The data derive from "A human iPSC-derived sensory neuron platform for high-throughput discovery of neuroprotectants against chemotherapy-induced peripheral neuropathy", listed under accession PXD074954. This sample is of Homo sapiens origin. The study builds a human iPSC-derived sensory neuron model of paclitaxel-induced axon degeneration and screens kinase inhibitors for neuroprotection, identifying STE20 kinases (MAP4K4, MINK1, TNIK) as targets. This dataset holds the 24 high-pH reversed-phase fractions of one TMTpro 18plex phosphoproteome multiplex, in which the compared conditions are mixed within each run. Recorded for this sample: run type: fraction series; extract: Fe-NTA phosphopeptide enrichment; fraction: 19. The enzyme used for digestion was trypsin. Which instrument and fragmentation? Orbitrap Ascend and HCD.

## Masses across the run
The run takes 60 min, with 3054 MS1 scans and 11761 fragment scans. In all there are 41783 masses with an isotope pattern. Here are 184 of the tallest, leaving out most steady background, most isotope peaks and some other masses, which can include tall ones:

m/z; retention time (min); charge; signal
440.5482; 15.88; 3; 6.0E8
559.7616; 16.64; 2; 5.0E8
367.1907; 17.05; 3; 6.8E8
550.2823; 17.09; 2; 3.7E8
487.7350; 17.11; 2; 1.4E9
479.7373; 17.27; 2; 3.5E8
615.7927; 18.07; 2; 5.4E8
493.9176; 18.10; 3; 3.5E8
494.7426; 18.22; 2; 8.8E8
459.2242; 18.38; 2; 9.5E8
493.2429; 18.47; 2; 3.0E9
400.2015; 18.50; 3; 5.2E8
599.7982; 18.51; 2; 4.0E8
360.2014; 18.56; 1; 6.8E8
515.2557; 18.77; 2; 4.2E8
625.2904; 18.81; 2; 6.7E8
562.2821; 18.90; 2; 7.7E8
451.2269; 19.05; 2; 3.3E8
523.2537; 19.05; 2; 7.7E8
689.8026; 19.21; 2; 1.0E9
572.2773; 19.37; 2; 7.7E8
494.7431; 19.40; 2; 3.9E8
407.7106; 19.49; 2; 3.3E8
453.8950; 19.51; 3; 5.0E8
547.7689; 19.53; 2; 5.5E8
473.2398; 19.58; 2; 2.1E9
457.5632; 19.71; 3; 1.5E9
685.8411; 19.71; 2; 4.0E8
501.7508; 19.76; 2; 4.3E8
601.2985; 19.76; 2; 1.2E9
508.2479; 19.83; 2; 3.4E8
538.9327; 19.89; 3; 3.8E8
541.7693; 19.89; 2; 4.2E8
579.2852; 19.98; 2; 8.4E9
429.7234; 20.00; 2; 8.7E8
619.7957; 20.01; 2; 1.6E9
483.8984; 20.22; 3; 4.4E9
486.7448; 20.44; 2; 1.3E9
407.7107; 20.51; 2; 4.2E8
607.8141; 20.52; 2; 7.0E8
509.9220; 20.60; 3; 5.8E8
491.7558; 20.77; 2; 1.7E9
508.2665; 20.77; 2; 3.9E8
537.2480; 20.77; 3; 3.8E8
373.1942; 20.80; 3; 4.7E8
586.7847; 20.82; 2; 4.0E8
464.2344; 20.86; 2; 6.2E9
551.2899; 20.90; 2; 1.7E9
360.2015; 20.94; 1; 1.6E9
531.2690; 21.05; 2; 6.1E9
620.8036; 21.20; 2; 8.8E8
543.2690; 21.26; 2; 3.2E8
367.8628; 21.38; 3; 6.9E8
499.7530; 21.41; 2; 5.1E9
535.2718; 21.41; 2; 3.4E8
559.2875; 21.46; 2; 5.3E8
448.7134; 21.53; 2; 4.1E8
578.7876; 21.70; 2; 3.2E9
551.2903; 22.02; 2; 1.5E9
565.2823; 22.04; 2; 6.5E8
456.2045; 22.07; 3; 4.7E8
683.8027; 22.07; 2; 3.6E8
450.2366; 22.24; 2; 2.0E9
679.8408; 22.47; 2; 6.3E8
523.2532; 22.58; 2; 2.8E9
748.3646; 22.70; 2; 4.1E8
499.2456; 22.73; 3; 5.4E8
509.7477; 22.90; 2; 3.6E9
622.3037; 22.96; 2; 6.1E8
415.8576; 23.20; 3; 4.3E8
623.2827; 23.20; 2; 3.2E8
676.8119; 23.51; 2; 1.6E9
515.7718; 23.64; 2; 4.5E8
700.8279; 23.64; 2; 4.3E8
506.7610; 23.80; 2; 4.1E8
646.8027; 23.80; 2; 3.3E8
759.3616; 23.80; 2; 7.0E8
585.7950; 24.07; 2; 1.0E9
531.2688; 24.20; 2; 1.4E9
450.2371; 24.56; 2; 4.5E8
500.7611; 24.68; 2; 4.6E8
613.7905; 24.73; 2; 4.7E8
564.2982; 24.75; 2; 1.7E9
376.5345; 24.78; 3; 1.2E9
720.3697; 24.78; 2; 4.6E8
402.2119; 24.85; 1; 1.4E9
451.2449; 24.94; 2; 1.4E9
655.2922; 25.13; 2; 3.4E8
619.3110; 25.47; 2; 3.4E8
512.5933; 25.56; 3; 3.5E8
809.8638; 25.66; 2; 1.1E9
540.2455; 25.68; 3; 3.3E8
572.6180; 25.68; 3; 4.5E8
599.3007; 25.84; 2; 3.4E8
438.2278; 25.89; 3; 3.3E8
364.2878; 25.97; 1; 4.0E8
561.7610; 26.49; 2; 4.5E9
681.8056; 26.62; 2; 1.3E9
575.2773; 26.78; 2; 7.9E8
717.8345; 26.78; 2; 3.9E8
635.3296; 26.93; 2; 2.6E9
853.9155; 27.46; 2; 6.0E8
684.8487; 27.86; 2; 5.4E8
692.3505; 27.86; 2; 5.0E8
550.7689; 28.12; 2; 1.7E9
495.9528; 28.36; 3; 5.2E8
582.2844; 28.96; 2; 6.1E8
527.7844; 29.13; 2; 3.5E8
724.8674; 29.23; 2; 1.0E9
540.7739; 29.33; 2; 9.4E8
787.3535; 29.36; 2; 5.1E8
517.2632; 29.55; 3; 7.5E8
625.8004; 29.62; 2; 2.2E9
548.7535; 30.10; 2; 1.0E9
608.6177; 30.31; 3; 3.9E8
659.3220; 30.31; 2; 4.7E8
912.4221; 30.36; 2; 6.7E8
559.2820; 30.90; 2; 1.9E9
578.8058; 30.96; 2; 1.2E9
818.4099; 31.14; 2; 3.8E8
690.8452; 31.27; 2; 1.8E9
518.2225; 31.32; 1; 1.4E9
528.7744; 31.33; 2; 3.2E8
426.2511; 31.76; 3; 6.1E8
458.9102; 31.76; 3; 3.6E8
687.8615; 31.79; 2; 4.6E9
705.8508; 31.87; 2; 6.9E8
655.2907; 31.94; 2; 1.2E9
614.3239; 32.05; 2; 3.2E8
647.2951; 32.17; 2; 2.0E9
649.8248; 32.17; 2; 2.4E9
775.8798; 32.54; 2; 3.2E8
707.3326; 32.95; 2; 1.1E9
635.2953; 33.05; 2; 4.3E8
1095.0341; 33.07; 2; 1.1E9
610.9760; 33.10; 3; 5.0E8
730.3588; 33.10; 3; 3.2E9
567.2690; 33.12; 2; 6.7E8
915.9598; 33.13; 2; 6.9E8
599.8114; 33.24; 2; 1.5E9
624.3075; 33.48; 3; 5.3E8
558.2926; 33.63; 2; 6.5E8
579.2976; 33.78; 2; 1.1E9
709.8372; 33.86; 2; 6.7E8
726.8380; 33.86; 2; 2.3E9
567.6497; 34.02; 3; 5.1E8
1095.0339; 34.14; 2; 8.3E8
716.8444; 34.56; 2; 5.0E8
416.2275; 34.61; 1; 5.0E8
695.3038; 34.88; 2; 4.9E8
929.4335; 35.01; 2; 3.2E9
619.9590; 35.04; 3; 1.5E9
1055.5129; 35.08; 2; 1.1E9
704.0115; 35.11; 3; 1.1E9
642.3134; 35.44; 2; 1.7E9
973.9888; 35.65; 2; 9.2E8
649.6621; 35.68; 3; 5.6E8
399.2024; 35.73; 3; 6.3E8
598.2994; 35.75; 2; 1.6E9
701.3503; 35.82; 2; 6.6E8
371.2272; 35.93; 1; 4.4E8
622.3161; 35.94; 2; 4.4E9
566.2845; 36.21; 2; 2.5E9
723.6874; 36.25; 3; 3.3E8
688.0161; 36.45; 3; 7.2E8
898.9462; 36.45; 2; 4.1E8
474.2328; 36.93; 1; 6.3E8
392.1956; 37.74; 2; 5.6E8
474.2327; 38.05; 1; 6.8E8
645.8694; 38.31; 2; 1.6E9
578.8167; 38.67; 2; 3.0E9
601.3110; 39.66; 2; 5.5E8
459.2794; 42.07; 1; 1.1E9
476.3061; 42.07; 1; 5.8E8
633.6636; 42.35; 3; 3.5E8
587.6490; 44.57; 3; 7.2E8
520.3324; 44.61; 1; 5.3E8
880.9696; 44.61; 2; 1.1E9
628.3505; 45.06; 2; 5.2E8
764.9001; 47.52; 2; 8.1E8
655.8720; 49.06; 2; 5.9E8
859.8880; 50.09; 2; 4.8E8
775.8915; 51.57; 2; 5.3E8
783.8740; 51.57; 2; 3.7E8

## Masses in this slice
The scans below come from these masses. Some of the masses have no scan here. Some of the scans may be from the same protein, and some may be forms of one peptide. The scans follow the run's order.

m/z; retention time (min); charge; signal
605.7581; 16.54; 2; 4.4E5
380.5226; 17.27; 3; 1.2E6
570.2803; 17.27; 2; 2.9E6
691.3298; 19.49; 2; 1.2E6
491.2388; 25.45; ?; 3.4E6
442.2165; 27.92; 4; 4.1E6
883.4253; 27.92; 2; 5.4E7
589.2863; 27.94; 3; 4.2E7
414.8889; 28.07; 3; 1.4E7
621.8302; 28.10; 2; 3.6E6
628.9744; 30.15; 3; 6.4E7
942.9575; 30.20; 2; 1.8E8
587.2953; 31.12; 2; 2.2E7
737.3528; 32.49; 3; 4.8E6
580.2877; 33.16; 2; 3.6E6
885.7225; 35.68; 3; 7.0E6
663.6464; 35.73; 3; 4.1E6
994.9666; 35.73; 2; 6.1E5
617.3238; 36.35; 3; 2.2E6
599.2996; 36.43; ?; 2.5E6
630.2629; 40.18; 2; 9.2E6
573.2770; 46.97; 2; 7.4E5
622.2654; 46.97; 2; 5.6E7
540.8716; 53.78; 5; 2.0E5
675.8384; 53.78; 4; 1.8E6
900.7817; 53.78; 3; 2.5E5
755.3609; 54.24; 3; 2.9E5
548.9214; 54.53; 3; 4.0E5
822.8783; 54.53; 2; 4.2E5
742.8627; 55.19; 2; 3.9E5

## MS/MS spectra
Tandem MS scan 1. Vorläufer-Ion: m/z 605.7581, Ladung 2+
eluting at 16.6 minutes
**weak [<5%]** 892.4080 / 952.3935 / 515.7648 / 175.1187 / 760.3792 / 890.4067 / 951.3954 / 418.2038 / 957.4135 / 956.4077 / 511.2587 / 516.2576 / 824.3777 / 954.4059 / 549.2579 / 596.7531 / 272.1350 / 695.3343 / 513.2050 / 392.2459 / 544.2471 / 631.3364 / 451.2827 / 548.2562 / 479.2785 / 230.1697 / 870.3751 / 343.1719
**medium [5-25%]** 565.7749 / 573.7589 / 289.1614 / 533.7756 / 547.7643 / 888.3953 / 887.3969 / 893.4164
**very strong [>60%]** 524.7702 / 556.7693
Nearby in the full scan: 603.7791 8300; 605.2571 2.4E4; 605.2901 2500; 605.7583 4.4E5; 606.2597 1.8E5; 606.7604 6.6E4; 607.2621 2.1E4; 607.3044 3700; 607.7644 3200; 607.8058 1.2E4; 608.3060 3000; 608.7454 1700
Interpreted peaks: y1 +R 175.1187, y2 +N 289.1614, y3 +E 418.2038, b1 +(tmtpro)-S 392.2459, b2 +S 479.2785, y2-17 272.1350, b4-98 695.3343, b5-98 824.3777, a2 451.2827, precursor-98^2+ 556.7693, precursor-64^2+ 573.7589, precursor-18^2+ 596.7531
Assignment: (tmtpro)-SSM(ox)S(ph)ENR
Conf.: probable, 95%

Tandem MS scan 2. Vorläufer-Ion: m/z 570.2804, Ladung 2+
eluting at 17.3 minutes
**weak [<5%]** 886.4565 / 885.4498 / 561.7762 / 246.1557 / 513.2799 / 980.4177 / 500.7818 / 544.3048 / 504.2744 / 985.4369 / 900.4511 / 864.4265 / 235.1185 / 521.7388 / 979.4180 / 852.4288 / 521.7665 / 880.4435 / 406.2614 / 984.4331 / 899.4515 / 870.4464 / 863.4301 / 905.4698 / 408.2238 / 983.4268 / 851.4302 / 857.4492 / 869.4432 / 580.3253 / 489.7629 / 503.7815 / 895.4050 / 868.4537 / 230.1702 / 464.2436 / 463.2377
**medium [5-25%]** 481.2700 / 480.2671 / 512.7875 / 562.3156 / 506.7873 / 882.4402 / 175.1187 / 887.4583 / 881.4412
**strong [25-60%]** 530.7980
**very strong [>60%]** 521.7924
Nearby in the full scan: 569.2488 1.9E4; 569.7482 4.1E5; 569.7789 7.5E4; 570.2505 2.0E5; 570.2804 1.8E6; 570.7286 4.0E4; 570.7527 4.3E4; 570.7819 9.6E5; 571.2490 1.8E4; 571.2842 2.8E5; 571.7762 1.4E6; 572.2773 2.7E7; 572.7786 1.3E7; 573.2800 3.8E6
Interpreted peaks: y1 +R 175.1187, y2 +A 246.1557, y4 +PH 480.2671, b1 +(tmtpro)-T 406.2614, y4-17 463.2377, b3-98 562.3156, precursor-17^2+ 561.7762
Assignment: (tmtpro)-TSS(ph)PHAR
Conf.: probable, 85%
Competing matches: (tmtpro)-TS(ph)SPHAR (outside chance, 10%)
The site of the modification is ambiguous.

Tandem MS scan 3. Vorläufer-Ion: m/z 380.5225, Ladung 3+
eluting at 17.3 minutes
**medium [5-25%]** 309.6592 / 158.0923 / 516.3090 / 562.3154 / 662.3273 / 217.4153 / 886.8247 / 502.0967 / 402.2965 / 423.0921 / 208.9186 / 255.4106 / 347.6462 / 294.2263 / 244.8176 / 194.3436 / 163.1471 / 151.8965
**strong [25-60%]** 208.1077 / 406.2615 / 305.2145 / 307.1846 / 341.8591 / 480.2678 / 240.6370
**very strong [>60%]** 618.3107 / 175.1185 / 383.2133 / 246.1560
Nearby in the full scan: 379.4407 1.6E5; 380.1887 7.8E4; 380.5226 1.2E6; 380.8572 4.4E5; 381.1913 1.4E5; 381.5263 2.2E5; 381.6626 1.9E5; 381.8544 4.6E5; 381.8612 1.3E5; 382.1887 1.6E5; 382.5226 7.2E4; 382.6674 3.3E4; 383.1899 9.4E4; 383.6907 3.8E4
The same neutral mass as scan 2, at another charge and at about the same time. The peaks in common include scan 2's b1, y1, y2 and y4.
Interpreted peaks: y1 +R 175.1185, y2 +A 246.1560, y3 +H 383.2133, y4 +P 480.2678, y4^2+ 240.6370, b1 +(tmtpro)-T 406.2615, y1-17 158.0923, b3-98 562.3154, cleaved tag 305.2145
Assignment: (tmtpro)-TSS(ph)PHAR
Conf.: favoured, 80%
Competing matches: (tmtpro)-TS(ph)SPHAR (outside chance, 15%)
The site of the modification is ambiguous.

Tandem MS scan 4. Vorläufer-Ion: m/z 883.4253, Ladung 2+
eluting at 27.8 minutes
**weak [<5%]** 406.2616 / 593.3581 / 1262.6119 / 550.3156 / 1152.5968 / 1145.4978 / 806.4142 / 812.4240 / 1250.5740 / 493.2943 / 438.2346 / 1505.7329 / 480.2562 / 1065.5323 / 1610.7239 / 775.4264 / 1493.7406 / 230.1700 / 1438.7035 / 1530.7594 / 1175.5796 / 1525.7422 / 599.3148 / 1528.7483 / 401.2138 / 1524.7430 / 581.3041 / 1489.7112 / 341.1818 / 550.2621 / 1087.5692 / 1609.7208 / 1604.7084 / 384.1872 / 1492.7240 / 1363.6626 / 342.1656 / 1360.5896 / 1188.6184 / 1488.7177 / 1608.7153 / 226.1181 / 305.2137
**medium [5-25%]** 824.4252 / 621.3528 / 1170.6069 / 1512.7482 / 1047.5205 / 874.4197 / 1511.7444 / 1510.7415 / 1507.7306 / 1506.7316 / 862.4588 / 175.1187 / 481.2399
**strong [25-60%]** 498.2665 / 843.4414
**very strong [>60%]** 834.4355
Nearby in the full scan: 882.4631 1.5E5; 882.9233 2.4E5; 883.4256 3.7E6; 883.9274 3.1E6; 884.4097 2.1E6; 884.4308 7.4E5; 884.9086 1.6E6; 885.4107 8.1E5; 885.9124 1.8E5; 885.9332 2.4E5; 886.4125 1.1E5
Interpreted peaks: y1 +R 175.1187, y3 +PE 401.2138, y4 +P 498.2665, y5 +T 599.3148, y7 +PQ 824.4252, y10 +PGS(ph) 1145.4978, y13 +SGA 1360.5896, b1 +(tmtpro)-T 406.2616, b2 +S 493.2943, b3 +G 550.3156, b4 +A 621.3528, b6 +PG 775.4264, y3-17 384.1872, y4-18 480.2562, y4-17 481.2399, y5-18 581.3041, y7-18 806.4142, y10-98 1047.5205, y12-98 1175.5796, y13-98 1262.6119, b10-98 1170.6069, b10-18 1250.5740, a4 593.3581, precursor-98^2+ 834.4355, precursor-18^2+ 874.4197, internal PQ 226.1181, cleaved tag 305.2137
Assignment: (tmtpro)-TSGAPGS(ph)PQTPPER
Conf.: uncertain, 60%
Competing matches: (tmtpro)-TSGAPGSPQT(ph)PPER (uncertain, 40%)
The site of the modification is ambiguous.

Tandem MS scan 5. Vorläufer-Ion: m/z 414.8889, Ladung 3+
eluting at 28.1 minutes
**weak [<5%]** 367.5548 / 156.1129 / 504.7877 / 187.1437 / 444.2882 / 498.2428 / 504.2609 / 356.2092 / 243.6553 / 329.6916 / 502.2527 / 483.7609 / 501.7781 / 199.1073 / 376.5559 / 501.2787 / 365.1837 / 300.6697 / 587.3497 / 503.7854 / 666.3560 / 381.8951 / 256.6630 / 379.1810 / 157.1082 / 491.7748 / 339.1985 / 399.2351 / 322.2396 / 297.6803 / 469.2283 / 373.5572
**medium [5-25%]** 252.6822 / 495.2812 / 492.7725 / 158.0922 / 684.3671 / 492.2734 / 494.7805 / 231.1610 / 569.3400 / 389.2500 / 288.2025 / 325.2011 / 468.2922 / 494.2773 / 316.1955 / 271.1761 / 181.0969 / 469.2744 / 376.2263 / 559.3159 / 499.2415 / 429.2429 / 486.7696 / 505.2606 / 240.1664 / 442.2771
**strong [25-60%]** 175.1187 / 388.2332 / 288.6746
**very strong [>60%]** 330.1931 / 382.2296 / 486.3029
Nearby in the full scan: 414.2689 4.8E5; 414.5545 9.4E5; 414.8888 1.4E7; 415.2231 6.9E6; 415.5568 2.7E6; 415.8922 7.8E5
Interpreted peaks: y1 +R 175.1187, y2 +L 288.2025, y3 +T 389.2500, y4 +P 486.3029, y4^2+ 243.6553, b1^2+ +(tmtpro)-R 231.1610, b2^2+ +D 288.6746, b3^2+ +T(ph) 379.1810, y1-18 157.1082, y1-17 158.0922, y2-17 271.1761, y4-18 468.2922, y4-17 469.2744, y5-98 569.3400, y6-98 684.3671, b2-17 559.3159, b3-98^2+ 330.1931, b5-98^2+ 429.2429, b5-18^2+ 469.2283, precursor-98^3+ 382.2296, internal PT-18 181.0969, internal PT 199.1073
Assignment: (tmtpro)-RDT(ph)PTLR
Conf.: secure, 99%

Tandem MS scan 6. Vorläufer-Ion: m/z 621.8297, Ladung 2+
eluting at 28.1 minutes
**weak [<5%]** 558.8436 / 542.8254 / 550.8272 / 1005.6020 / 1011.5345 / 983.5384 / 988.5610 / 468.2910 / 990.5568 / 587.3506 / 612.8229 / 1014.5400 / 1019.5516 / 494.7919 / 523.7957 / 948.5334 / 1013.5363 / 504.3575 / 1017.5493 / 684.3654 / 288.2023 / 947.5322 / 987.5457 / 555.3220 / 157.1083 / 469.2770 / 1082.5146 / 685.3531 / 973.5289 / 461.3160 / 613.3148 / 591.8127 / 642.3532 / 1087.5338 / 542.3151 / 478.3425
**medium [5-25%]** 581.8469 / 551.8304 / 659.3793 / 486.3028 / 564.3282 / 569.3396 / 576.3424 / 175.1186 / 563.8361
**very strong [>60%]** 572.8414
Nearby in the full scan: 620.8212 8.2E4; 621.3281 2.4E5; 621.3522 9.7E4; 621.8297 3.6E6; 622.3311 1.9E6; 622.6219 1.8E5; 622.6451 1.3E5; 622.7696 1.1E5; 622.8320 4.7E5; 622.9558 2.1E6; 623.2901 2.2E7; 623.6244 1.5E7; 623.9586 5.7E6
The same neutral mass as scan 5, in a different charge state and at about the same time. The peaks in common include that scan's y1, y2 and y4.
Interpreted peaks: y1 +R 175.1186, y2 +L 288.2023, y4 +PT 486.3028, b1 +(tmtpro)-R 461.3160, b2 +D 576.3424, y1-18 157.1083, y4-18 468.2910, y4-17 469.2770, y5-98 569.3396, y6-98 684.3654, b3-98 659.3793, precursor-98^2+ 572.8414, precursor-18^2+ 612.8229, precursor-17^2+ 613.3148
Assignment: (tmtpro)-RDT(ph)PTLR
Conf.: secure, 98%

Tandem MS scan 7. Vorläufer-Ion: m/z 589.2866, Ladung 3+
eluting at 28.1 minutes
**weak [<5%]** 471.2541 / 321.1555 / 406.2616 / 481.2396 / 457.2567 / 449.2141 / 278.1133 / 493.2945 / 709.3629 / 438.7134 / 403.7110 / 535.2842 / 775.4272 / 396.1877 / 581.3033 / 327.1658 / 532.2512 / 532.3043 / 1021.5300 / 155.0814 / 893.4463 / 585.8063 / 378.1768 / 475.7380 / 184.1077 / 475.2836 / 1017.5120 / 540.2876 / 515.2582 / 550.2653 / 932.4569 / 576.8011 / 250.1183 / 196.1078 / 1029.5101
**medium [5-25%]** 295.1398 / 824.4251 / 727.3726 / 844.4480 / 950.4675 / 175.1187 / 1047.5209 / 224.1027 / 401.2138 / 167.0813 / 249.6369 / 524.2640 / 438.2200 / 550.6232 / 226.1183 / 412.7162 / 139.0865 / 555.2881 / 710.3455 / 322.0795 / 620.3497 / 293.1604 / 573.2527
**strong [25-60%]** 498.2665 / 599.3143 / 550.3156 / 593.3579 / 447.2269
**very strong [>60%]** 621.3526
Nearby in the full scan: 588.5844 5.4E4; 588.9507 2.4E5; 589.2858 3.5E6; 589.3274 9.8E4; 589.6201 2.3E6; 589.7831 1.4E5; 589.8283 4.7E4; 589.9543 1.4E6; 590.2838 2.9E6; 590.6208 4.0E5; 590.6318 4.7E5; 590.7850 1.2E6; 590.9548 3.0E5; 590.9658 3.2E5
Interpreted peaks: y1 +R 175.1187, y3 +PE 401.2138, y4 +P 498.2665, y4^2+ 249.6369, y5 +T 599.3143, y6 +Q 727.3726, y7 +P 824.4251, y7^2+ 412.7162, y10^2+ +PGS(ph) 573.2527, b1 +(tmtpro)-T 406.2616, b2 +S 493.2945, b3 +G 550.3156, b4 +A 621.3526, b6 +PG 775.4272, y4-17 481.2396, y5-18 581.3033, y6-18 709.3629, y6-17 710.3455, y7-18^2+ 403.7110, y8-98 893.4463, y8-98^2+ 447.2269, y9-98 950.4675, y9-98^2+ 475.7380, y10-98 1047.5209, y10-98^2+ 524.2640, b2-18 475.2836, b3-18 532.3043, b7-98 844.4480, a4 593.3579, internal PG 155.0814, internal PQ 226.1183, internal PGS(ph) 322.0795, internal PQT 327.1658
Assignment: (tmtpro)-TSGAPGS(ph)PQTPPER
Conf.: secure, 99%

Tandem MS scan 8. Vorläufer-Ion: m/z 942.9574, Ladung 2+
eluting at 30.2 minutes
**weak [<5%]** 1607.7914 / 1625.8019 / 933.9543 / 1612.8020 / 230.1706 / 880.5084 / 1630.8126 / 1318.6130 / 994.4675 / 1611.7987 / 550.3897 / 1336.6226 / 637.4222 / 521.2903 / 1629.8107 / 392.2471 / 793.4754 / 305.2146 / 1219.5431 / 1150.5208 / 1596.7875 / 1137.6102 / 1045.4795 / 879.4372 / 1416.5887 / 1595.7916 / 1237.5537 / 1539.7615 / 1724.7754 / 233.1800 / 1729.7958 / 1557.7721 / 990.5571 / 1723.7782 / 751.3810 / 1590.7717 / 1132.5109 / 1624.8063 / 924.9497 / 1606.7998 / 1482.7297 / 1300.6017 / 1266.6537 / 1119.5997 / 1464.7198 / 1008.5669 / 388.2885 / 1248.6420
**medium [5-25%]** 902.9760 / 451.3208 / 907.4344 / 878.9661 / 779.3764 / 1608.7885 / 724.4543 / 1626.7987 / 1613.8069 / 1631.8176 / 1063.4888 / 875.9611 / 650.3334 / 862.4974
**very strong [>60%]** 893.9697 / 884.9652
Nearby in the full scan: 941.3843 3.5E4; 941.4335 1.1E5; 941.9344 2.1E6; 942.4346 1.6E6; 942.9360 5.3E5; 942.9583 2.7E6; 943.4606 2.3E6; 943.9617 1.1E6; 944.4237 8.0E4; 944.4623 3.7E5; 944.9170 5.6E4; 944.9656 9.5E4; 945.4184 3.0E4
Interpreted peaks: y1 +K(tmtpro) 451.3208, y2 +V 550.3897, y3 +S 637.4222, y4 +S 724.4543, b1 +(tmtpro)-S 392.2471, b2 +E 521.2903, b3 +E 650.3334, b4 +E 779.3764, b5 +Q 907.4344, b6 +S 994.4675, y5-98 793.4754, y6-98 880.5084, y7-98 1008.5669, y8-98 1137.6102, y9-98 1266.6537, b7-98 1063.4888, b8-98 1150.5208, b9-98 1237.5537, b10-98 1336.6226, b10-18 1416.5887, a4 751.3810, a5 879.4372, precursor-98^2+ 893.9697, precursor-18^2+ 933.9543, cleaved tag 305.2146
Assignment: (tmtpro)-SEEEQSS(ph)SSVK(tmtpro)
Conf.: secure, 98%

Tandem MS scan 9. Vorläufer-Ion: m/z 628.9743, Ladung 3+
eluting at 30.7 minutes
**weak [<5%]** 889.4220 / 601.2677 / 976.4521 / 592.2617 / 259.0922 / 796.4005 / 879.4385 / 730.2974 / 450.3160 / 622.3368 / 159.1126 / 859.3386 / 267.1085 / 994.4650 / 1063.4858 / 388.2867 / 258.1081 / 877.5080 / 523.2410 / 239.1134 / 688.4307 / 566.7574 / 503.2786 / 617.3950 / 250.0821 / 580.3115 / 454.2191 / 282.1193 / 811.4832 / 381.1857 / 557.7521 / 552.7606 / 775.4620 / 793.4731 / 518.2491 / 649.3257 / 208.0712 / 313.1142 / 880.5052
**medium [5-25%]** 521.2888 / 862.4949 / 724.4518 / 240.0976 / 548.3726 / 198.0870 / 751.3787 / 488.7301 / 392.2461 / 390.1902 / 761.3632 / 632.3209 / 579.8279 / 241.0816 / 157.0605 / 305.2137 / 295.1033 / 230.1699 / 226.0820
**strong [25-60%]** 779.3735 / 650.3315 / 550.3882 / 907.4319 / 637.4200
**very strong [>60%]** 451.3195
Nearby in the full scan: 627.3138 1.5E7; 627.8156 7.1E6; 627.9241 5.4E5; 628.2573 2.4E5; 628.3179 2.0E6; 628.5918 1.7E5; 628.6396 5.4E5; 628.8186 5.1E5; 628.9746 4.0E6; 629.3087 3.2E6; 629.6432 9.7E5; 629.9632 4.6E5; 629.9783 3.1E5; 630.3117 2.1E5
Same neutral mass as scan 8, at another charge. A modification may sit on another residue here, which would move the fragments between the two sites. Shared peaks include scan 8's b2, b3, b4, b5, y1, y2, y3 and y4.
Interpreted peaks: y1 +K(tmtpro) 451.3195, y2 +V 550.3882, y3 +S 637.4200, y4 +S 724.4518, y5 +S 811.4832, b1 +(tmtpro)-S 392.2461, b2 +E 521.2888, b3 +E 650.3315, b4 +E 779.3735, b5 +Q 907.4319, y5-18 793.4731, y6-98 880.5052, b2-18 503.2786, b3-18 632.3209, b4-18 761.3632, b5-18 889.4220, b6-98 976.4521, b7-98 1063.4858, a3 622.3368, a4 751.3787, a5 879.4385, internal EQ-18 240.0976, internal EE-18 241.0816, internal EQ 258.1081, internal EE 259.0922, cleaved tag 305.2137
Assignment: (tmtpro)-SEEEQS(ph)SSSVK(tmtpro)
Conf.: probable, 85%
Competing matches: (tmtpro)-SEEEQSS(ph)SSVK(tmtpro) (outside chance, 15%)
The site of the modification is ambiguous.

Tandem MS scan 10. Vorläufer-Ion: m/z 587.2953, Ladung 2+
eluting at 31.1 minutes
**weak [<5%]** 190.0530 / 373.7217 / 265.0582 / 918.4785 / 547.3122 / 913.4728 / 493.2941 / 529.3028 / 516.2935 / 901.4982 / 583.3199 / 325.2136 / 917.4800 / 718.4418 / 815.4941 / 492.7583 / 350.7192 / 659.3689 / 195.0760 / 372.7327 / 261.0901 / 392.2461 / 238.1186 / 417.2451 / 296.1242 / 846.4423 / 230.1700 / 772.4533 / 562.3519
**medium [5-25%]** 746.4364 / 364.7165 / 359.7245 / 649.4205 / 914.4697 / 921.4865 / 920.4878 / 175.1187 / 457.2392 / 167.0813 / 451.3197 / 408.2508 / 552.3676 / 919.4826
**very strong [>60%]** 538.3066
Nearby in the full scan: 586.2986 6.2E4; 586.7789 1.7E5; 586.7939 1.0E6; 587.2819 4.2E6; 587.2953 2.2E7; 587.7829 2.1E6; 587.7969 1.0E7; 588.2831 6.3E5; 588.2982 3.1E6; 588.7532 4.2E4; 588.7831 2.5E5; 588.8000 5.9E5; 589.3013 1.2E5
Interpreted peaks: y1 +R 175.1187, y3 +LE 417.2451, b1 +(tmtpro)-S 392.2461, b2 +T 493.2941, y5-98 583.3199, b4-98 659.3689, b5-98 772.4533, b6-98 901.4982, a3 562.3519, precursor-98^2+ 538.3066, internal PS(ph) 265.0582
Assignment: (tmtpro)-STPS(ph)LER
Conf.: probable, 90%

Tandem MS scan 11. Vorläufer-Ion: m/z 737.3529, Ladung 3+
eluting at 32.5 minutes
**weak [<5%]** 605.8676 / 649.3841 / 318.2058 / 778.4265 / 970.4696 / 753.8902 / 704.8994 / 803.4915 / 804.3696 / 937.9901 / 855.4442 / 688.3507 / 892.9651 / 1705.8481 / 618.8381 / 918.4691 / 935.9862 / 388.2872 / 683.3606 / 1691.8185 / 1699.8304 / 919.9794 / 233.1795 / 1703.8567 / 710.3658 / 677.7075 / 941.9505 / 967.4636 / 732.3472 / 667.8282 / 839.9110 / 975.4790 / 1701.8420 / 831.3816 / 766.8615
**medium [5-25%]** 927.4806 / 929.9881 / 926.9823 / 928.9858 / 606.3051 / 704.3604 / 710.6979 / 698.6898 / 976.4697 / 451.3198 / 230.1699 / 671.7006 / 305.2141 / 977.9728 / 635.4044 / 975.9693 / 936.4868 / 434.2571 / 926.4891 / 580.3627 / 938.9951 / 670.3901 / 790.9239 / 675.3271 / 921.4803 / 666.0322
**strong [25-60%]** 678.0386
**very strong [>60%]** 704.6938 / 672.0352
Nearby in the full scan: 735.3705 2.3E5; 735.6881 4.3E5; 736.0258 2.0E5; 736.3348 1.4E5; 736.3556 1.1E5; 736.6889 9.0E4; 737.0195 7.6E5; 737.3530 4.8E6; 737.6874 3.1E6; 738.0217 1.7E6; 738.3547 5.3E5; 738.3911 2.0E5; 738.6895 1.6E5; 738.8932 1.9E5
Interpreted peaks: y1 +K(tmtpro) 451.3198, y2 +E 580.3627, b1 +(tmtpro)-E 434.2571, b3 +GD 606.3051, b6^2+ +S(ph)EK(tmtpro) 667.8282, b7^2+ +E 732.3472, y3-98 649.3841, y4-98 778.4265, y5-98^2+ 605.8676, y6-98^2+ 670.3901, y6-18^2+ 710.3658, y7-98^2+ 753.8902, y9-98^2+ 839.9110, b4-98 675.3271, b5-98 804.3696, b6-98^2+ 618.8381, b7-98^2+ 683.3606, b8-98^2+ 766.8615, b9-98^2+ 831.3816, precursor-98^3+ 704.6938, cleaved tag 305.2141
Assignment: (tmtpro)-EGDS(ph)EK(tmtpro)ES(ph)EK(tmtpro)
Conf.: secure, 99%

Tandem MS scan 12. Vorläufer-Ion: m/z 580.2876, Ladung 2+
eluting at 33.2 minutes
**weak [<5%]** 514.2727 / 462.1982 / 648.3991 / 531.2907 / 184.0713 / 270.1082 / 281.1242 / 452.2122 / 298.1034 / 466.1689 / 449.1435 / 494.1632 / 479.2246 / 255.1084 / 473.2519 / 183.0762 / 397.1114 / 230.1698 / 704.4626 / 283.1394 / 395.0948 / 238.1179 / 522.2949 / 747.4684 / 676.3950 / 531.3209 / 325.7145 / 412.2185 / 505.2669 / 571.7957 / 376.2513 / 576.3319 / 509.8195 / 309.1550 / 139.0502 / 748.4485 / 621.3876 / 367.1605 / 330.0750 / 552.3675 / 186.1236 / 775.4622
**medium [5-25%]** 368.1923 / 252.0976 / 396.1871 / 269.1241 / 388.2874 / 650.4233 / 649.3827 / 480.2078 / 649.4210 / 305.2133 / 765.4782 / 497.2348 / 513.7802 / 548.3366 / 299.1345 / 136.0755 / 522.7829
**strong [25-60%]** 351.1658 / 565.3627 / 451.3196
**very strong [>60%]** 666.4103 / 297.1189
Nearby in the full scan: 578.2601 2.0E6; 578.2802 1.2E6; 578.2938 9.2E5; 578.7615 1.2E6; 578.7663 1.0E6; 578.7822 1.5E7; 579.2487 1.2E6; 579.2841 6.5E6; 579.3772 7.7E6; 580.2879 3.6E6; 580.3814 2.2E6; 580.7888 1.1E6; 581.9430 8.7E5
Interpreted peaks: y1 +K(tmtpro) 451.3196, y2 +N 565.3627, y3 +T 666.4103, y4 +V 765.4782, b3 +(ac)-AS(ph)N 395.0948, b4 +V 494.1632, y2-17 548.3366, y3-18 648.3991, y3-17 649.3827, y4-18 747.4684, y4-17 748.4485, b2-98 183.0762, b3-98 297.1189, b4-98 396.1871, b5-98 497.2348, a4 466.1689, cleaved tag 305.2133
Assignment: (ac)-AS(ph)NVTNK(tmtpro)
Conf.: secure, 99%

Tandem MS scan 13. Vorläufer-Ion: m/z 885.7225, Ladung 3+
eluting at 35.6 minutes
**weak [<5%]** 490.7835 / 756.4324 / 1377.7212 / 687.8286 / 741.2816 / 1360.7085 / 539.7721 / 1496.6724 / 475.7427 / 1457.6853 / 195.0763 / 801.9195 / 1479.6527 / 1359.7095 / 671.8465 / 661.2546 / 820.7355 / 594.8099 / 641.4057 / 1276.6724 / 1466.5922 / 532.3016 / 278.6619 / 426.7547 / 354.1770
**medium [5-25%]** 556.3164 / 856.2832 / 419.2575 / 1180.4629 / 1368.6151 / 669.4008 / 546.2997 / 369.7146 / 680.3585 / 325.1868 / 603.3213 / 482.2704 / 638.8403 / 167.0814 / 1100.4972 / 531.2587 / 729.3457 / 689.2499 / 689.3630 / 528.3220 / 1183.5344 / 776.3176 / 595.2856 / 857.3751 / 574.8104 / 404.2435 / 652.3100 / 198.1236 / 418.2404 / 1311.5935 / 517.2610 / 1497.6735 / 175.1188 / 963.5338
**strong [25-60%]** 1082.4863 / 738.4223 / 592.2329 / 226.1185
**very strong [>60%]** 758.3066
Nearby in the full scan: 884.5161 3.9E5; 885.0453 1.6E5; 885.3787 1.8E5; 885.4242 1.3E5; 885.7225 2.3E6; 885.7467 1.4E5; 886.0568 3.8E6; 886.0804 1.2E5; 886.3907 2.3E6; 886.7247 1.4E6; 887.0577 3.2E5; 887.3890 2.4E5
Interpreted peaks: y1 +R 175.1188, y4 +PC(cam)C(cam) 592.2329, y6 +PS(ph) 856.2832, y9 +PQV 1180.4629, y13 1466.5922, b1 +(tmtpro)-N 419.2575, b2 +H 556.3164, b2^2+ 278.6619, b3 +L 669.4008, b6^2+ +S(ph)PQ 531.2587, b7^2+ +Q 595.2856, b9^2+ +GG 652.3100, b10^2+ +A 687.8286, y5-98 661.2546, y6-98 758.3066, y7-98 857.3751, y9-98 1082.4863, y10-98 1183.5344, y12-98 1311.5935, y13-98 1368.6151, y14-98 1496.6724, b4-98 738.4223, b4-98^2+ 369.7146, b5-98^2+ 418.2404, b6-98 963.5338, b6-98^2+ 482.2704, b7-98^2+ 546.2997, b8-98^2+ 574.8104, b9-98^2+ 603.3213, b10-98 1276.6724, b10-98^2+ 638.8403, b11-98 1377.7212, b11-18 1457.6853, b11-98^2+ 689.3630, b11-18^2+ 729.3457, b13-98^2+ 801.9195, a2 528.3220, a3 641.4057, internal PQ-28 198.1236, internal PQ 226.1185, internal PQV 325.1868, internal PQQ 354.1770, y14-98 13C 1497.6735
Assignment: (tmtpro)-NHLS(ph)PQQGGATPQVPS(ph)PC(cam)C(cam)R
Conf.: secure, 99%

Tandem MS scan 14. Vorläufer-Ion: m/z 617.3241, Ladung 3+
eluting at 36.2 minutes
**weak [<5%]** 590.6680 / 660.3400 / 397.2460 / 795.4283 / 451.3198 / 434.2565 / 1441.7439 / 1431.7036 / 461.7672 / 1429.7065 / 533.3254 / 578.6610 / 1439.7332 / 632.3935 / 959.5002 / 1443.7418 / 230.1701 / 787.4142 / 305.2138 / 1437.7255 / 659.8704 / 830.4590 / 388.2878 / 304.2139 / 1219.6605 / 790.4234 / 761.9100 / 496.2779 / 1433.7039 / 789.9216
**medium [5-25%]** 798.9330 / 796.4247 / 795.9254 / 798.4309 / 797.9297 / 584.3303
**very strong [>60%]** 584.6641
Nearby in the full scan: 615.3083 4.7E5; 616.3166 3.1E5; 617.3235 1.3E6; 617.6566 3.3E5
Interpreted peaks: y1 +K(tmtpro) 451.3198, y2^2+ +R 304.2139, y4^2+ +GE 397.2460, y5^2+ +E 461.7672, b1 +(tmtpro)-E 434.2565, b2 +V 533.3254, b3 +V 632.3935, y6-98^2+ 496.2779, y8-98 1219.6605, y9-98^2+ 659.8704, b5-98 830.4590, b6-98 959.5002, precursor-98^3+ 584.6641, cleaved tag 305.2138
Assignment: (tmtpro)-EVVES(ph)EGERK(tmtpro)
Conf.: secure, 98%

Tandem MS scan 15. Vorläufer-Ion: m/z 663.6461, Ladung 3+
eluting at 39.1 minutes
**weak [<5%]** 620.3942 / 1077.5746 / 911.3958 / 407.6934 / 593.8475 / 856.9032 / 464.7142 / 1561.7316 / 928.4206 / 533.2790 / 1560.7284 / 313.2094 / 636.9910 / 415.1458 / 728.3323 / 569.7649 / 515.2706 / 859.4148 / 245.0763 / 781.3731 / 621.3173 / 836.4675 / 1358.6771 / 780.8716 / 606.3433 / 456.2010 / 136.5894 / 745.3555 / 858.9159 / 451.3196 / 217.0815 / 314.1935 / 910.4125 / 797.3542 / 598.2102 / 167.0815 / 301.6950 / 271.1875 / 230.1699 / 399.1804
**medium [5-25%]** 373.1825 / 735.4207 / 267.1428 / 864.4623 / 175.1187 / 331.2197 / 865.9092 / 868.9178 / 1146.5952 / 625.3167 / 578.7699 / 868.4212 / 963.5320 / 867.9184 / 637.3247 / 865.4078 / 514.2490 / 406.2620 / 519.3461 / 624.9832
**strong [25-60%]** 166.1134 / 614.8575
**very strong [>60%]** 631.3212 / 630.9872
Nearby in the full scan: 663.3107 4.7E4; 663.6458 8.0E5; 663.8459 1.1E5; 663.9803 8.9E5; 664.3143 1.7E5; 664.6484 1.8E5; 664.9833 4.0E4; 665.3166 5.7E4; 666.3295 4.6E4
Interpreted peaks: y1 +R 175.1187, y2 +R 331.2197, y2^2+ 166.1134, y4 +SD 533.2790, y4^2+ 267.1428, y6 +PD 745.3555, y6^2+ 373.1825, b1 +(tmtpro)-T 406.2620, b2 +L 519.3461, b3 +T 620.3942, b4 +D 735.4207, b5 +E 864.4623, b6 +V 963.5320, b7 +N 1077.5746, y2-18 313.2094, y2-17 314.1935, y4-18 515.2706, y6-17 728.3323, y7-98^2+ 407.6934, y8-98 928.4206, y8-98^2+ 464.7142, y9-98^2+ 514.2490, y10-98^2+ 578.7699, b8-98 1146.5952, b10-98 1358.6771, b12-98 1560.7284, b13-98^2+ 858.9159, a5 836.4675, precursor-98^3+ 630.9872, internal TD 217.0815, internal DE 245.0763, internal PDSD 415.1458, precursor-98^3+ 13C 631.3212, b13-98^2+ 13C 859.4148, b12-98 13C 1561.7316
Assignment: (tmtpro)-TLTDEVNS(ph)PDSDRR
Conf.: secure, 99%

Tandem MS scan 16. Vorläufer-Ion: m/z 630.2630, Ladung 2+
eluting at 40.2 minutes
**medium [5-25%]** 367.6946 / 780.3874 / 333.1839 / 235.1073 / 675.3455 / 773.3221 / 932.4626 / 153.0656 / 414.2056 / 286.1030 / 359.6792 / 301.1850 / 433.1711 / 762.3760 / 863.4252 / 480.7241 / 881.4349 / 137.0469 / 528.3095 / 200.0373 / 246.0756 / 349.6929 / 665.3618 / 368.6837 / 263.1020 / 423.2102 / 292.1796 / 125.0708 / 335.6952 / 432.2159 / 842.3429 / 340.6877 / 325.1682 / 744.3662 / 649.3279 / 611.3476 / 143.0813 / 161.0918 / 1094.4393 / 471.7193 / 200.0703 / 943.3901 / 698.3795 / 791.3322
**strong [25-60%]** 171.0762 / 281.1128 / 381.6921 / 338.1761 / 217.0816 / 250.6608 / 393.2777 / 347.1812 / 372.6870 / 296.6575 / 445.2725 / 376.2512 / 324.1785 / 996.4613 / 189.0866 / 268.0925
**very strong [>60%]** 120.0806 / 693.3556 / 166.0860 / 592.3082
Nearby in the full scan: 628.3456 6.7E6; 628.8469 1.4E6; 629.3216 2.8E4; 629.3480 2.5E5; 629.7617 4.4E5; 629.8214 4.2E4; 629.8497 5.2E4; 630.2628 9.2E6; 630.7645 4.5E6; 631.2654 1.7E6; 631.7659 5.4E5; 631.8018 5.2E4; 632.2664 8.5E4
Interpreted peaks: y1 +F 166.0860, y2 +D 281.1128, b1 +(tmtpro)-A 376.2512, b4 +S(ph)M(ox)T 791.3322, b7 +STD 1094.4393, y2-18 263.1020, b2-98 445.2725, b3-98 592.3082, b4-98 693.3556, b4-18 773.3221, b5-98 780.3874, b6-98 881.4349, b7-98 996.4613, imm. F 120.0806
Assignment: (tmtpro)-AS(ph)M(ox)TSTDF
Conf.: secure, 99%

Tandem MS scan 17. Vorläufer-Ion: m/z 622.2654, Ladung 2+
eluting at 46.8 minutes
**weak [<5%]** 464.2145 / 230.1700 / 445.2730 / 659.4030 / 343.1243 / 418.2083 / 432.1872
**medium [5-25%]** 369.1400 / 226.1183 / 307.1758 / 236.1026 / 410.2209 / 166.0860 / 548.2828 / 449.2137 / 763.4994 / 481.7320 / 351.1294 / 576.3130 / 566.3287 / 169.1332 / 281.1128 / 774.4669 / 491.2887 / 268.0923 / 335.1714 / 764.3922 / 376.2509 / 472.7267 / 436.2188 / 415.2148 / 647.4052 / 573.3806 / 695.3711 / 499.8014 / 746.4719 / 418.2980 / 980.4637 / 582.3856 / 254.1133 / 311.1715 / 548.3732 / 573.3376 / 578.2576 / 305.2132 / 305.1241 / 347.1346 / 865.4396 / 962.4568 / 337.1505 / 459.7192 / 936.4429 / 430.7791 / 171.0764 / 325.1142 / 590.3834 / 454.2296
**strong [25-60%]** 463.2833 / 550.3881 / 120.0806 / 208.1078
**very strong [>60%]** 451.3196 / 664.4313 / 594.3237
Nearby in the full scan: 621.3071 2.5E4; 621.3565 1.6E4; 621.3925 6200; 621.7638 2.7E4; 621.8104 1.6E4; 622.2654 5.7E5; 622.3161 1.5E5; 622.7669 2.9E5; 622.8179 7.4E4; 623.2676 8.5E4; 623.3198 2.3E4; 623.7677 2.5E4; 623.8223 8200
Against scan 16, this peptide measures about 16.00 Da lighter. Shared peaks include scan 16's b1, y1 and y2.
Interpreted peaks: y1 +F 166.0860, y2 +D 281.1128, b1 +(tmtpro)-A 376.2509, b2 +S 463.2833, b3 +M 594.3237, b4 +T 695.3711, b2-18 445.2730, b3-18 576.3130, b5-98 764.3922, b6-98 865.4396, b7-98 980.4637, a3 566.3287, imm. F 120.0806, cleaved tag 305.2132
Assignment: (tmtpro)-ASMTS(ph)TDF
Conf.: favoured, 75%
Competing matches: (tmtpro)-ASMTST(ph)DF (outside chance, 20%)
The site of the modification is ambiguous.

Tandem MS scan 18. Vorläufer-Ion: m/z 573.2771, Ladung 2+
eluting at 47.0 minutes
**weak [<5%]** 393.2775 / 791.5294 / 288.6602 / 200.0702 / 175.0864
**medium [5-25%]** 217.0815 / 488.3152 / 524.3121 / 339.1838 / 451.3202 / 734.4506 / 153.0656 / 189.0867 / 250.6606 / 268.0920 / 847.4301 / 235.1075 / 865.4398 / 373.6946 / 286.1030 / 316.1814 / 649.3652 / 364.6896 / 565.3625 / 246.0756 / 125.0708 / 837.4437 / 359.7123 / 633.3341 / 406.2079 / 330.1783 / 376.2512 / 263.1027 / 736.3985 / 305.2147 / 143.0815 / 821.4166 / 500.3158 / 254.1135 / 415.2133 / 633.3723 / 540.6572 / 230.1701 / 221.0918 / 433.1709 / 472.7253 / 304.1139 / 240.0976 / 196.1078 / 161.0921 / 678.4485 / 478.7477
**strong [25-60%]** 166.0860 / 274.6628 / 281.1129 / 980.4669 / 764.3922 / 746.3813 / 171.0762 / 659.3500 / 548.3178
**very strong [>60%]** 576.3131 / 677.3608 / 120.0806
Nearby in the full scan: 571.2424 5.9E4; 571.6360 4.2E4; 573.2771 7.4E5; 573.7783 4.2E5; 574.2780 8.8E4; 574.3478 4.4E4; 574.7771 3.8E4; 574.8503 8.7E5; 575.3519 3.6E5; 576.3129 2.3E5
Compared with scan 16, this peptide measures about 113.97 Da lighter. Recurring here: that scan's b1, y1 and y2. Shifted by that mass: scan 16's b4 to 677.3608, b7 to 980.4669.
Interpreted peaks: y1 +F 166.0860, y2 +D 281.1129, b1 +(tmtpro)-A 376.2512, b3 +S(-h2o)M 576.3131, b4 +T 677.3608, b5 +S 764.3922, b6 +T 865.4398, b7 +D 980.4669, y2-18 263.1027, b4-18 659.3500, b5-18 746.3813, b6-18 847.4301, a3 548.3178, a4 649.3652, a5 736.3985, a6 837.4437, internal TS-28 161.0921, internal TS-18 171.0762, internal TS 189.0867, internal TD 217.0815, internal STD-18 286.1030, internal STD 304.1139, imm. F 120.0806, cleaved tag 305.2147
Assignment: (tmtpro)-AS(-h2o)MTSTDF
Conf.: probable, 90%

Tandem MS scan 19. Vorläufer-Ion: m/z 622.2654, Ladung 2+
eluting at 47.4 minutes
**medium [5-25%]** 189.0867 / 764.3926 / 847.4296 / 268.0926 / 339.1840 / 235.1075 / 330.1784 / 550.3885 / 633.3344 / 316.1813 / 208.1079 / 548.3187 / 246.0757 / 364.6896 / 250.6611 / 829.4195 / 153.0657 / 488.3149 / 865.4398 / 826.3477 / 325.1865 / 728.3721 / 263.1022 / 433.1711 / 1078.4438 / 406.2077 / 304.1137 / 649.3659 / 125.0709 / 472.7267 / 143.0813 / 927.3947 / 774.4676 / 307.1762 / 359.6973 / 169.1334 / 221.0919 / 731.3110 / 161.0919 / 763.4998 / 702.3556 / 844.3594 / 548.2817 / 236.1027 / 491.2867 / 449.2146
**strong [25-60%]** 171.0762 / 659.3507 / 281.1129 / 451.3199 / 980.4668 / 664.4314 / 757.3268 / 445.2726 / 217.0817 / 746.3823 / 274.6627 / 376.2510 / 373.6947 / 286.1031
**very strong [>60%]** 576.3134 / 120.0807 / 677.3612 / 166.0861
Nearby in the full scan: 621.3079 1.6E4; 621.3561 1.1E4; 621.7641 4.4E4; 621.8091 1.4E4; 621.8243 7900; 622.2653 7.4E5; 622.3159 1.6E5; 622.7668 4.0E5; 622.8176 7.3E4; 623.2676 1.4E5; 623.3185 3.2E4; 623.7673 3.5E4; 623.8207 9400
Against scan 16, this peptide measures about 16.00 Da lighter. Recurring here: that scan's b1, y1 and y2. Moved by the same mass: scan 16's b7 to 1078.4438.
Interpreted peaks: y1 +F 166.0861, y2 +D 281.1129, b1 +(tmtpro)-A 376.2510, b7 1078.4438, y2-18 263.1022, b2-98 445.2726, b3-98 576.3134, b4-98 677.3612, b4-18 757.3268, b5-98 764.3926, b5-18 844.3594, b6-98 865.4398, b7-98 980.4668, internal TS-28 161.0919, internal TS-18 171.0762, internal TS 189.0867, internal TD 217.0817, internal STD-18 286.1031, internal STD 304.1137, imm. F 120.0807
Assignment: (tmtpro)-AS(ph)MTSTDF
Conf.: secure, 99%

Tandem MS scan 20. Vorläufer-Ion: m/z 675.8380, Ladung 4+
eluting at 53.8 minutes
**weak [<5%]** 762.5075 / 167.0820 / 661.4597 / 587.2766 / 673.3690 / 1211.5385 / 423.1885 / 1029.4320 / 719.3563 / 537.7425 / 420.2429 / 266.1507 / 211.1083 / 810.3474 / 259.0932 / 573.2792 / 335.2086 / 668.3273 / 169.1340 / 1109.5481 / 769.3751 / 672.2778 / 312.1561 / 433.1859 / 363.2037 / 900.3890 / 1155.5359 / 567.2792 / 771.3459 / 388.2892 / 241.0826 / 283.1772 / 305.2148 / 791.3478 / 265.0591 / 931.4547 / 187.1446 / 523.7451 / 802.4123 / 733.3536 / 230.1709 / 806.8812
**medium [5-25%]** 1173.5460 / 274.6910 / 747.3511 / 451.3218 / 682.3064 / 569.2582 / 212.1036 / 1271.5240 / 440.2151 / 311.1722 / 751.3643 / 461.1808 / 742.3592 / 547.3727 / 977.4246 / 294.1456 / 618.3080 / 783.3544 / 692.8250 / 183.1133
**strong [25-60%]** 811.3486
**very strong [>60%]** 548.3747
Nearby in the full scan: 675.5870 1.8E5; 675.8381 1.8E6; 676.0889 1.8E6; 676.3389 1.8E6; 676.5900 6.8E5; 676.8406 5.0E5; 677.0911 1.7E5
Interpreted peaks: y1 +K(tmtpro) 451.3218, y2 +P 548.3747, y2^2+ 274.6910, y3 +L 661.4597, y4 +T 762.5075, b1 +(tmtpro)-D 420.2429, b2 +M(ox) 567.2792, b3 +D 682.3064, b4 +E 811.3486, b8 1271.5240, b3-64 618.3080, b4-64 747.3511, b6-98 977.4246, b8-98 1173.5460, a4 783.3544, internal PN 212.1036, internal EE-18 241.0826, internal EE 259.0932, internal PS(ph) 265.0591, internal VPN 311.1722, internal PNVE 440.2151, internal PS(ph)PV 461.1808, internal PNVEE 569.2582, internal PNVEEV 668.3273, internal PS(ph)PVPN 672.2778, cleaved tag 305.2148
Assignment: (tmtpro)-DM(ox)DEPS(ph)PVPNVEEVTLPK(tmtpro)
Conf.: secure, 99%

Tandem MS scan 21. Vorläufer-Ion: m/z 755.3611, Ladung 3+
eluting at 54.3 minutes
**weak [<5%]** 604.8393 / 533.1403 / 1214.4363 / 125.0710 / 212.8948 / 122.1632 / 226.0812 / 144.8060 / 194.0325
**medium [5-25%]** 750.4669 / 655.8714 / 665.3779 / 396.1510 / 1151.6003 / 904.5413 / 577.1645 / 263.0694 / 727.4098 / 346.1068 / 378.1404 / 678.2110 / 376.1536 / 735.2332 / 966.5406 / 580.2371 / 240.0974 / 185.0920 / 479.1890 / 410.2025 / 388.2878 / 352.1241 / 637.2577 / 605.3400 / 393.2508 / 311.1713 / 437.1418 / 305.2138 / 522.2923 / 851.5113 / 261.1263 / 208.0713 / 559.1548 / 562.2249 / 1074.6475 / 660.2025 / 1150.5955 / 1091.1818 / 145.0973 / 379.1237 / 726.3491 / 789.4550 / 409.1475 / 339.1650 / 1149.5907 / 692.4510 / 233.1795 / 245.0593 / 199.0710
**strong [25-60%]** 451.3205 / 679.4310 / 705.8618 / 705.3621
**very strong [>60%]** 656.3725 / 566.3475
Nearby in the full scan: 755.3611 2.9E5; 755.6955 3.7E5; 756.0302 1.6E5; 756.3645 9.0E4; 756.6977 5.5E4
Interpreted peaks: none
Assignment: no peptide assigned

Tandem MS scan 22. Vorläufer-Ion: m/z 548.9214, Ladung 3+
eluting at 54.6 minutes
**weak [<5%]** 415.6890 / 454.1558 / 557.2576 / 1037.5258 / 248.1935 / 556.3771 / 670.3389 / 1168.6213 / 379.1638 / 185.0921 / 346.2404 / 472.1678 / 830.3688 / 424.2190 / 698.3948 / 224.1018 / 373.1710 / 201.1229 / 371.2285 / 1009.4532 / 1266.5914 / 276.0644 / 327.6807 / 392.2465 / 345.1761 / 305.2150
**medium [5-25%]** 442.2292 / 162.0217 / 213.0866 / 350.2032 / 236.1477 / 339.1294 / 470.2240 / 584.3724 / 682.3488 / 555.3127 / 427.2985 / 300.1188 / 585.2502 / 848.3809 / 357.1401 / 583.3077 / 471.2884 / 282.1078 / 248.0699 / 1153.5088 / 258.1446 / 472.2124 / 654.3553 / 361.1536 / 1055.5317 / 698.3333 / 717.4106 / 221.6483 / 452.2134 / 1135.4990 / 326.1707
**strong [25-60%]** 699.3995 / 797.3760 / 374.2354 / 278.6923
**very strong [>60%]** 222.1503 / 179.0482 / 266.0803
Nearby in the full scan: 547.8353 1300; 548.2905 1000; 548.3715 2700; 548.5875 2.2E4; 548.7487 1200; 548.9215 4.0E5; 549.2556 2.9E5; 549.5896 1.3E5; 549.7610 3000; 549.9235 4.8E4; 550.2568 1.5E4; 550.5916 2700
Interpreted peaks: y1 +C(cam) 179.0482, y2 +S 266.0803, y3 +L 379.1638, y8 848.3809, b1 +(tmtpro)-S(ph) 472.2124, b3 +PL 682.3488, b4 +D 797.3760, b6 +PD 1009.4532, b8 +SG 1153.5088, b9 +L 1266.5914, y2-18 248.0699, y3-18 361.1536, y8-18 830.3688, b2-98 471.2884, b3-98 584.3724, b4-98 699.3995, b8-98 1055.5317, b8-18 1135.4990, b9-98 1168.6213, a3 654.3553, internal DP-28 185.0921, internal LS 201.1229, internal DP 213.0866, internal SGL 258.1446, internal PDS-18 282.1078, internal PDS 300.1188, internal PLD 326.1707, internal PDSG 357.1401, internal SGLL 371.2285, internal DSGL 373.1710, internal PDSGL 470.2240, internal PDSGLL 583.3077, cleaved tag 305.2150
Assignment: (tmtpro)-S(ph)PLDPDSGLLSC(cam)
Conf.: secure, 99%

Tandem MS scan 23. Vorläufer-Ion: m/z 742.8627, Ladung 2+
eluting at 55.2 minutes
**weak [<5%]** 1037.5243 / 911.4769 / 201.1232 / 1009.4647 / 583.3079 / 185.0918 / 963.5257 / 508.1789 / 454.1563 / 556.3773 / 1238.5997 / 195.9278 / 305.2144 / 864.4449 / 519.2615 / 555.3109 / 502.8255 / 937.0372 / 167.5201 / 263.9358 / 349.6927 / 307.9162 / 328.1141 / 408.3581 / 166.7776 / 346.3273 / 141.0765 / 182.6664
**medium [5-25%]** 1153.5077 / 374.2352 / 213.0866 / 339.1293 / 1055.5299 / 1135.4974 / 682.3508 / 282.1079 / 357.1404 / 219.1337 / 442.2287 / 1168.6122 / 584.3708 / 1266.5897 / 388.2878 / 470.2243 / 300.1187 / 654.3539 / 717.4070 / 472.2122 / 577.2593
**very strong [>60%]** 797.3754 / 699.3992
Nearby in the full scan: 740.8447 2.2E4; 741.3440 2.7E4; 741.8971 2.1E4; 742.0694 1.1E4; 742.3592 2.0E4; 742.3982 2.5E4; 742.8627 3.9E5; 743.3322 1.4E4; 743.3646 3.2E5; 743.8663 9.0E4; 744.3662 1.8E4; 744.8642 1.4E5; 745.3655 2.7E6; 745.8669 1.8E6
Relative to scan 22, the neutral mass is about 160.03 Da lighter. Recurring here: that scan's b1, b3, b4, b8 and b9. Moved by the same mass: scan 22's y3 to 219.1337 (y2 here).
Interpreted peaks: y2 +LS 219.1337, b1 +(tmtpro)-S(ph) 472.2122, b3 +PL 682.3508, b4 +D 797.3754, b8 1153.5077, b9 +L 1266.5897, y2-18 201.1232, b3-98 584.3708, b4-98 699.3992, b6-98 911.4769, b8-98 1055.5299, b8-18 1135.4974, b9-98 1168.6122, a3 654.3539, a9 1238.5997, internal DP-28 185.0918, internal DP 213.0866, internal PDS-18 282.1079, internal PDS 300.1187, internal DPD 328.1141, internal PDSG 357.1404, internal PDSGL 470.2243, internal PDSGLL 583.3079, cleaved tag 305.2144
Assignment: (tmtpro)-S(ph)PLDPDSGLLS
Conf.: secure, 99%

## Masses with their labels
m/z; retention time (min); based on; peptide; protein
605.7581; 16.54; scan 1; (tmtpro)-SSM(ox)S(ph)ENR; IQSEC1
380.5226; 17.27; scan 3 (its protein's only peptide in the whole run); (tmtpro)-TSS(ph)PHAR (site uncertain); CSPG5 (rests on one peptide)
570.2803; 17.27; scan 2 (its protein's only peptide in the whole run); (tmtpro)-TSS(ph)PHAR (site uncertain); CSPG5 (rests on one peptide)
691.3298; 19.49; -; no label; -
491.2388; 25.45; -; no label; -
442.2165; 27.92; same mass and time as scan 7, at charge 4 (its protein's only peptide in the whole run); (tmtpro)-TSGAPGS(ph)PQTPPER; HEXIM2 (rests on one peptide)
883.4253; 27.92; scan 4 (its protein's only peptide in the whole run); (tmtpro)-TSGAPGS(ph)PQTPPER (site uncertain); HEXIM2 (rests on one peptide)
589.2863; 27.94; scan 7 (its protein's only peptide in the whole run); (tmtpro)-TSGAPGS(ph)PQTPPER; HEXIM2 (rests on one peptide)
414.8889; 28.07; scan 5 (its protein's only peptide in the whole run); (tmtpro)-RDT(ph)PTLR; CILK1 (rests on one peptide)
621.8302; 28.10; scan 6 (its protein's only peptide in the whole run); (tmtpro)-RDT(ph)PTLR; CILK1 (rests on one peptide)
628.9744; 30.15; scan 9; (tmtpro)-SEEEQS(ph)SSSVK(tmtpro) (site uncertain); HNRNPC
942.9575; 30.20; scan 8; (tmtpro)-SEEEQSS(ph)SSVK(tmtpro); HNRNPC
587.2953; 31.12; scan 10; (tmtpro)-STPS(ph)LER; IQSEC1
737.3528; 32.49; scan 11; (tmtpro)-EGDS(ph)EK(tmtpro)ES(ph)EK(tmtpro); SMARCC2
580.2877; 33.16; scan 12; (ac)-AS(ph)NVTNK(tmtpro); HNRNPC (or a close relative)
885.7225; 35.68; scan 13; (tmtpro)-NHLS(ph)PQQGGATPQVPS(ph)PC(cam)C(cam)R; SENP3
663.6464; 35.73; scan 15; (tmtpro)-TLTDEVNS(ph)PDSDRR; SMARCC2
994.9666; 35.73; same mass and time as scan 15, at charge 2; (tmtpro)-TLTDEVNS(ph)PDSDRR; SMARCC2
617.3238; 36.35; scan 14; (tmtpro)-EVVES(ph)EGERK(tmtpro); SMARCC2
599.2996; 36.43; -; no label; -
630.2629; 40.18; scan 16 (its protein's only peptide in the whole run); (tmtpro)-AS(ph)M(ox)TSTDF; CPT1C (rests on one peptide)
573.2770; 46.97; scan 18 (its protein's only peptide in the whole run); (tmtpro)-AS(-h2o)MTSTDF; CPT1C (rests on one peptide)
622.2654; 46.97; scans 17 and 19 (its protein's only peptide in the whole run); (tmtpro)-AS(ph)MTSTDF; CPT1C (rests on one peptide)
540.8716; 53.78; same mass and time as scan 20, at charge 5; (tmtpro)-DM(ox)DEPS(ph)PVPNVEEVTLPK(tmtpro); SMARCC2
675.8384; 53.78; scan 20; (tmtpro)-DM(ox)DEPS(ph)PVPNVEEVTLPK(tmtpro); SMARCC2
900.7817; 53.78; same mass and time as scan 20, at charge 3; (tmtpro)-DM(ox)DEPS(ph)PVPNVEEVTLPK(tmtpro); SMARCC2
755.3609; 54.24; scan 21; no label; -
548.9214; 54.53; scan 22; (tmtpro)-S(ph)PLDPDSGLLSC(cam); SENP3
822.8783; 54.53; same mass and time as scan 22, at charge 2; (tmtpro)-S(ph)PLDPDSGLLSC(cam); SENP3
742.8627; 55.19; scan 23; (tmtpro)-S(ph)PLDPDSGLLS; SENP3

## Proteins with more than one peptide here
- Scans 1 and 10: 2 peptides of IQ motif and SEC7 domain-containing protein 1 (IQSEC1, Q6DN90). These scans cover residues 159-165 and 361-367 of its 963 residues.
- Scans 8, 9 and 12: 2 peptides of Heterogeneous nuclear ribonucleoproteins C1/C2 (HNRNPC, P07910). These scans cover residues 2-8 and 233-243 of its 306 residues. 1 of the peptides could also come from a close relative.
- Scans 11, 14, 15 and 20: 4 peptides of SWI/SNF complex subunit SMARCC2 (SMARCC2, Q8TAQ2). These scans cover residues 276-289, 342-359, 803-812 and 837-846 of its 1214 residues.
- Scans 13, 22 and 23: 3 peptides of Sentrin-specific protease 3 (SENP3, Q9H4L4). These scans cover residues 166-185 and 232-243 of its 574 residues.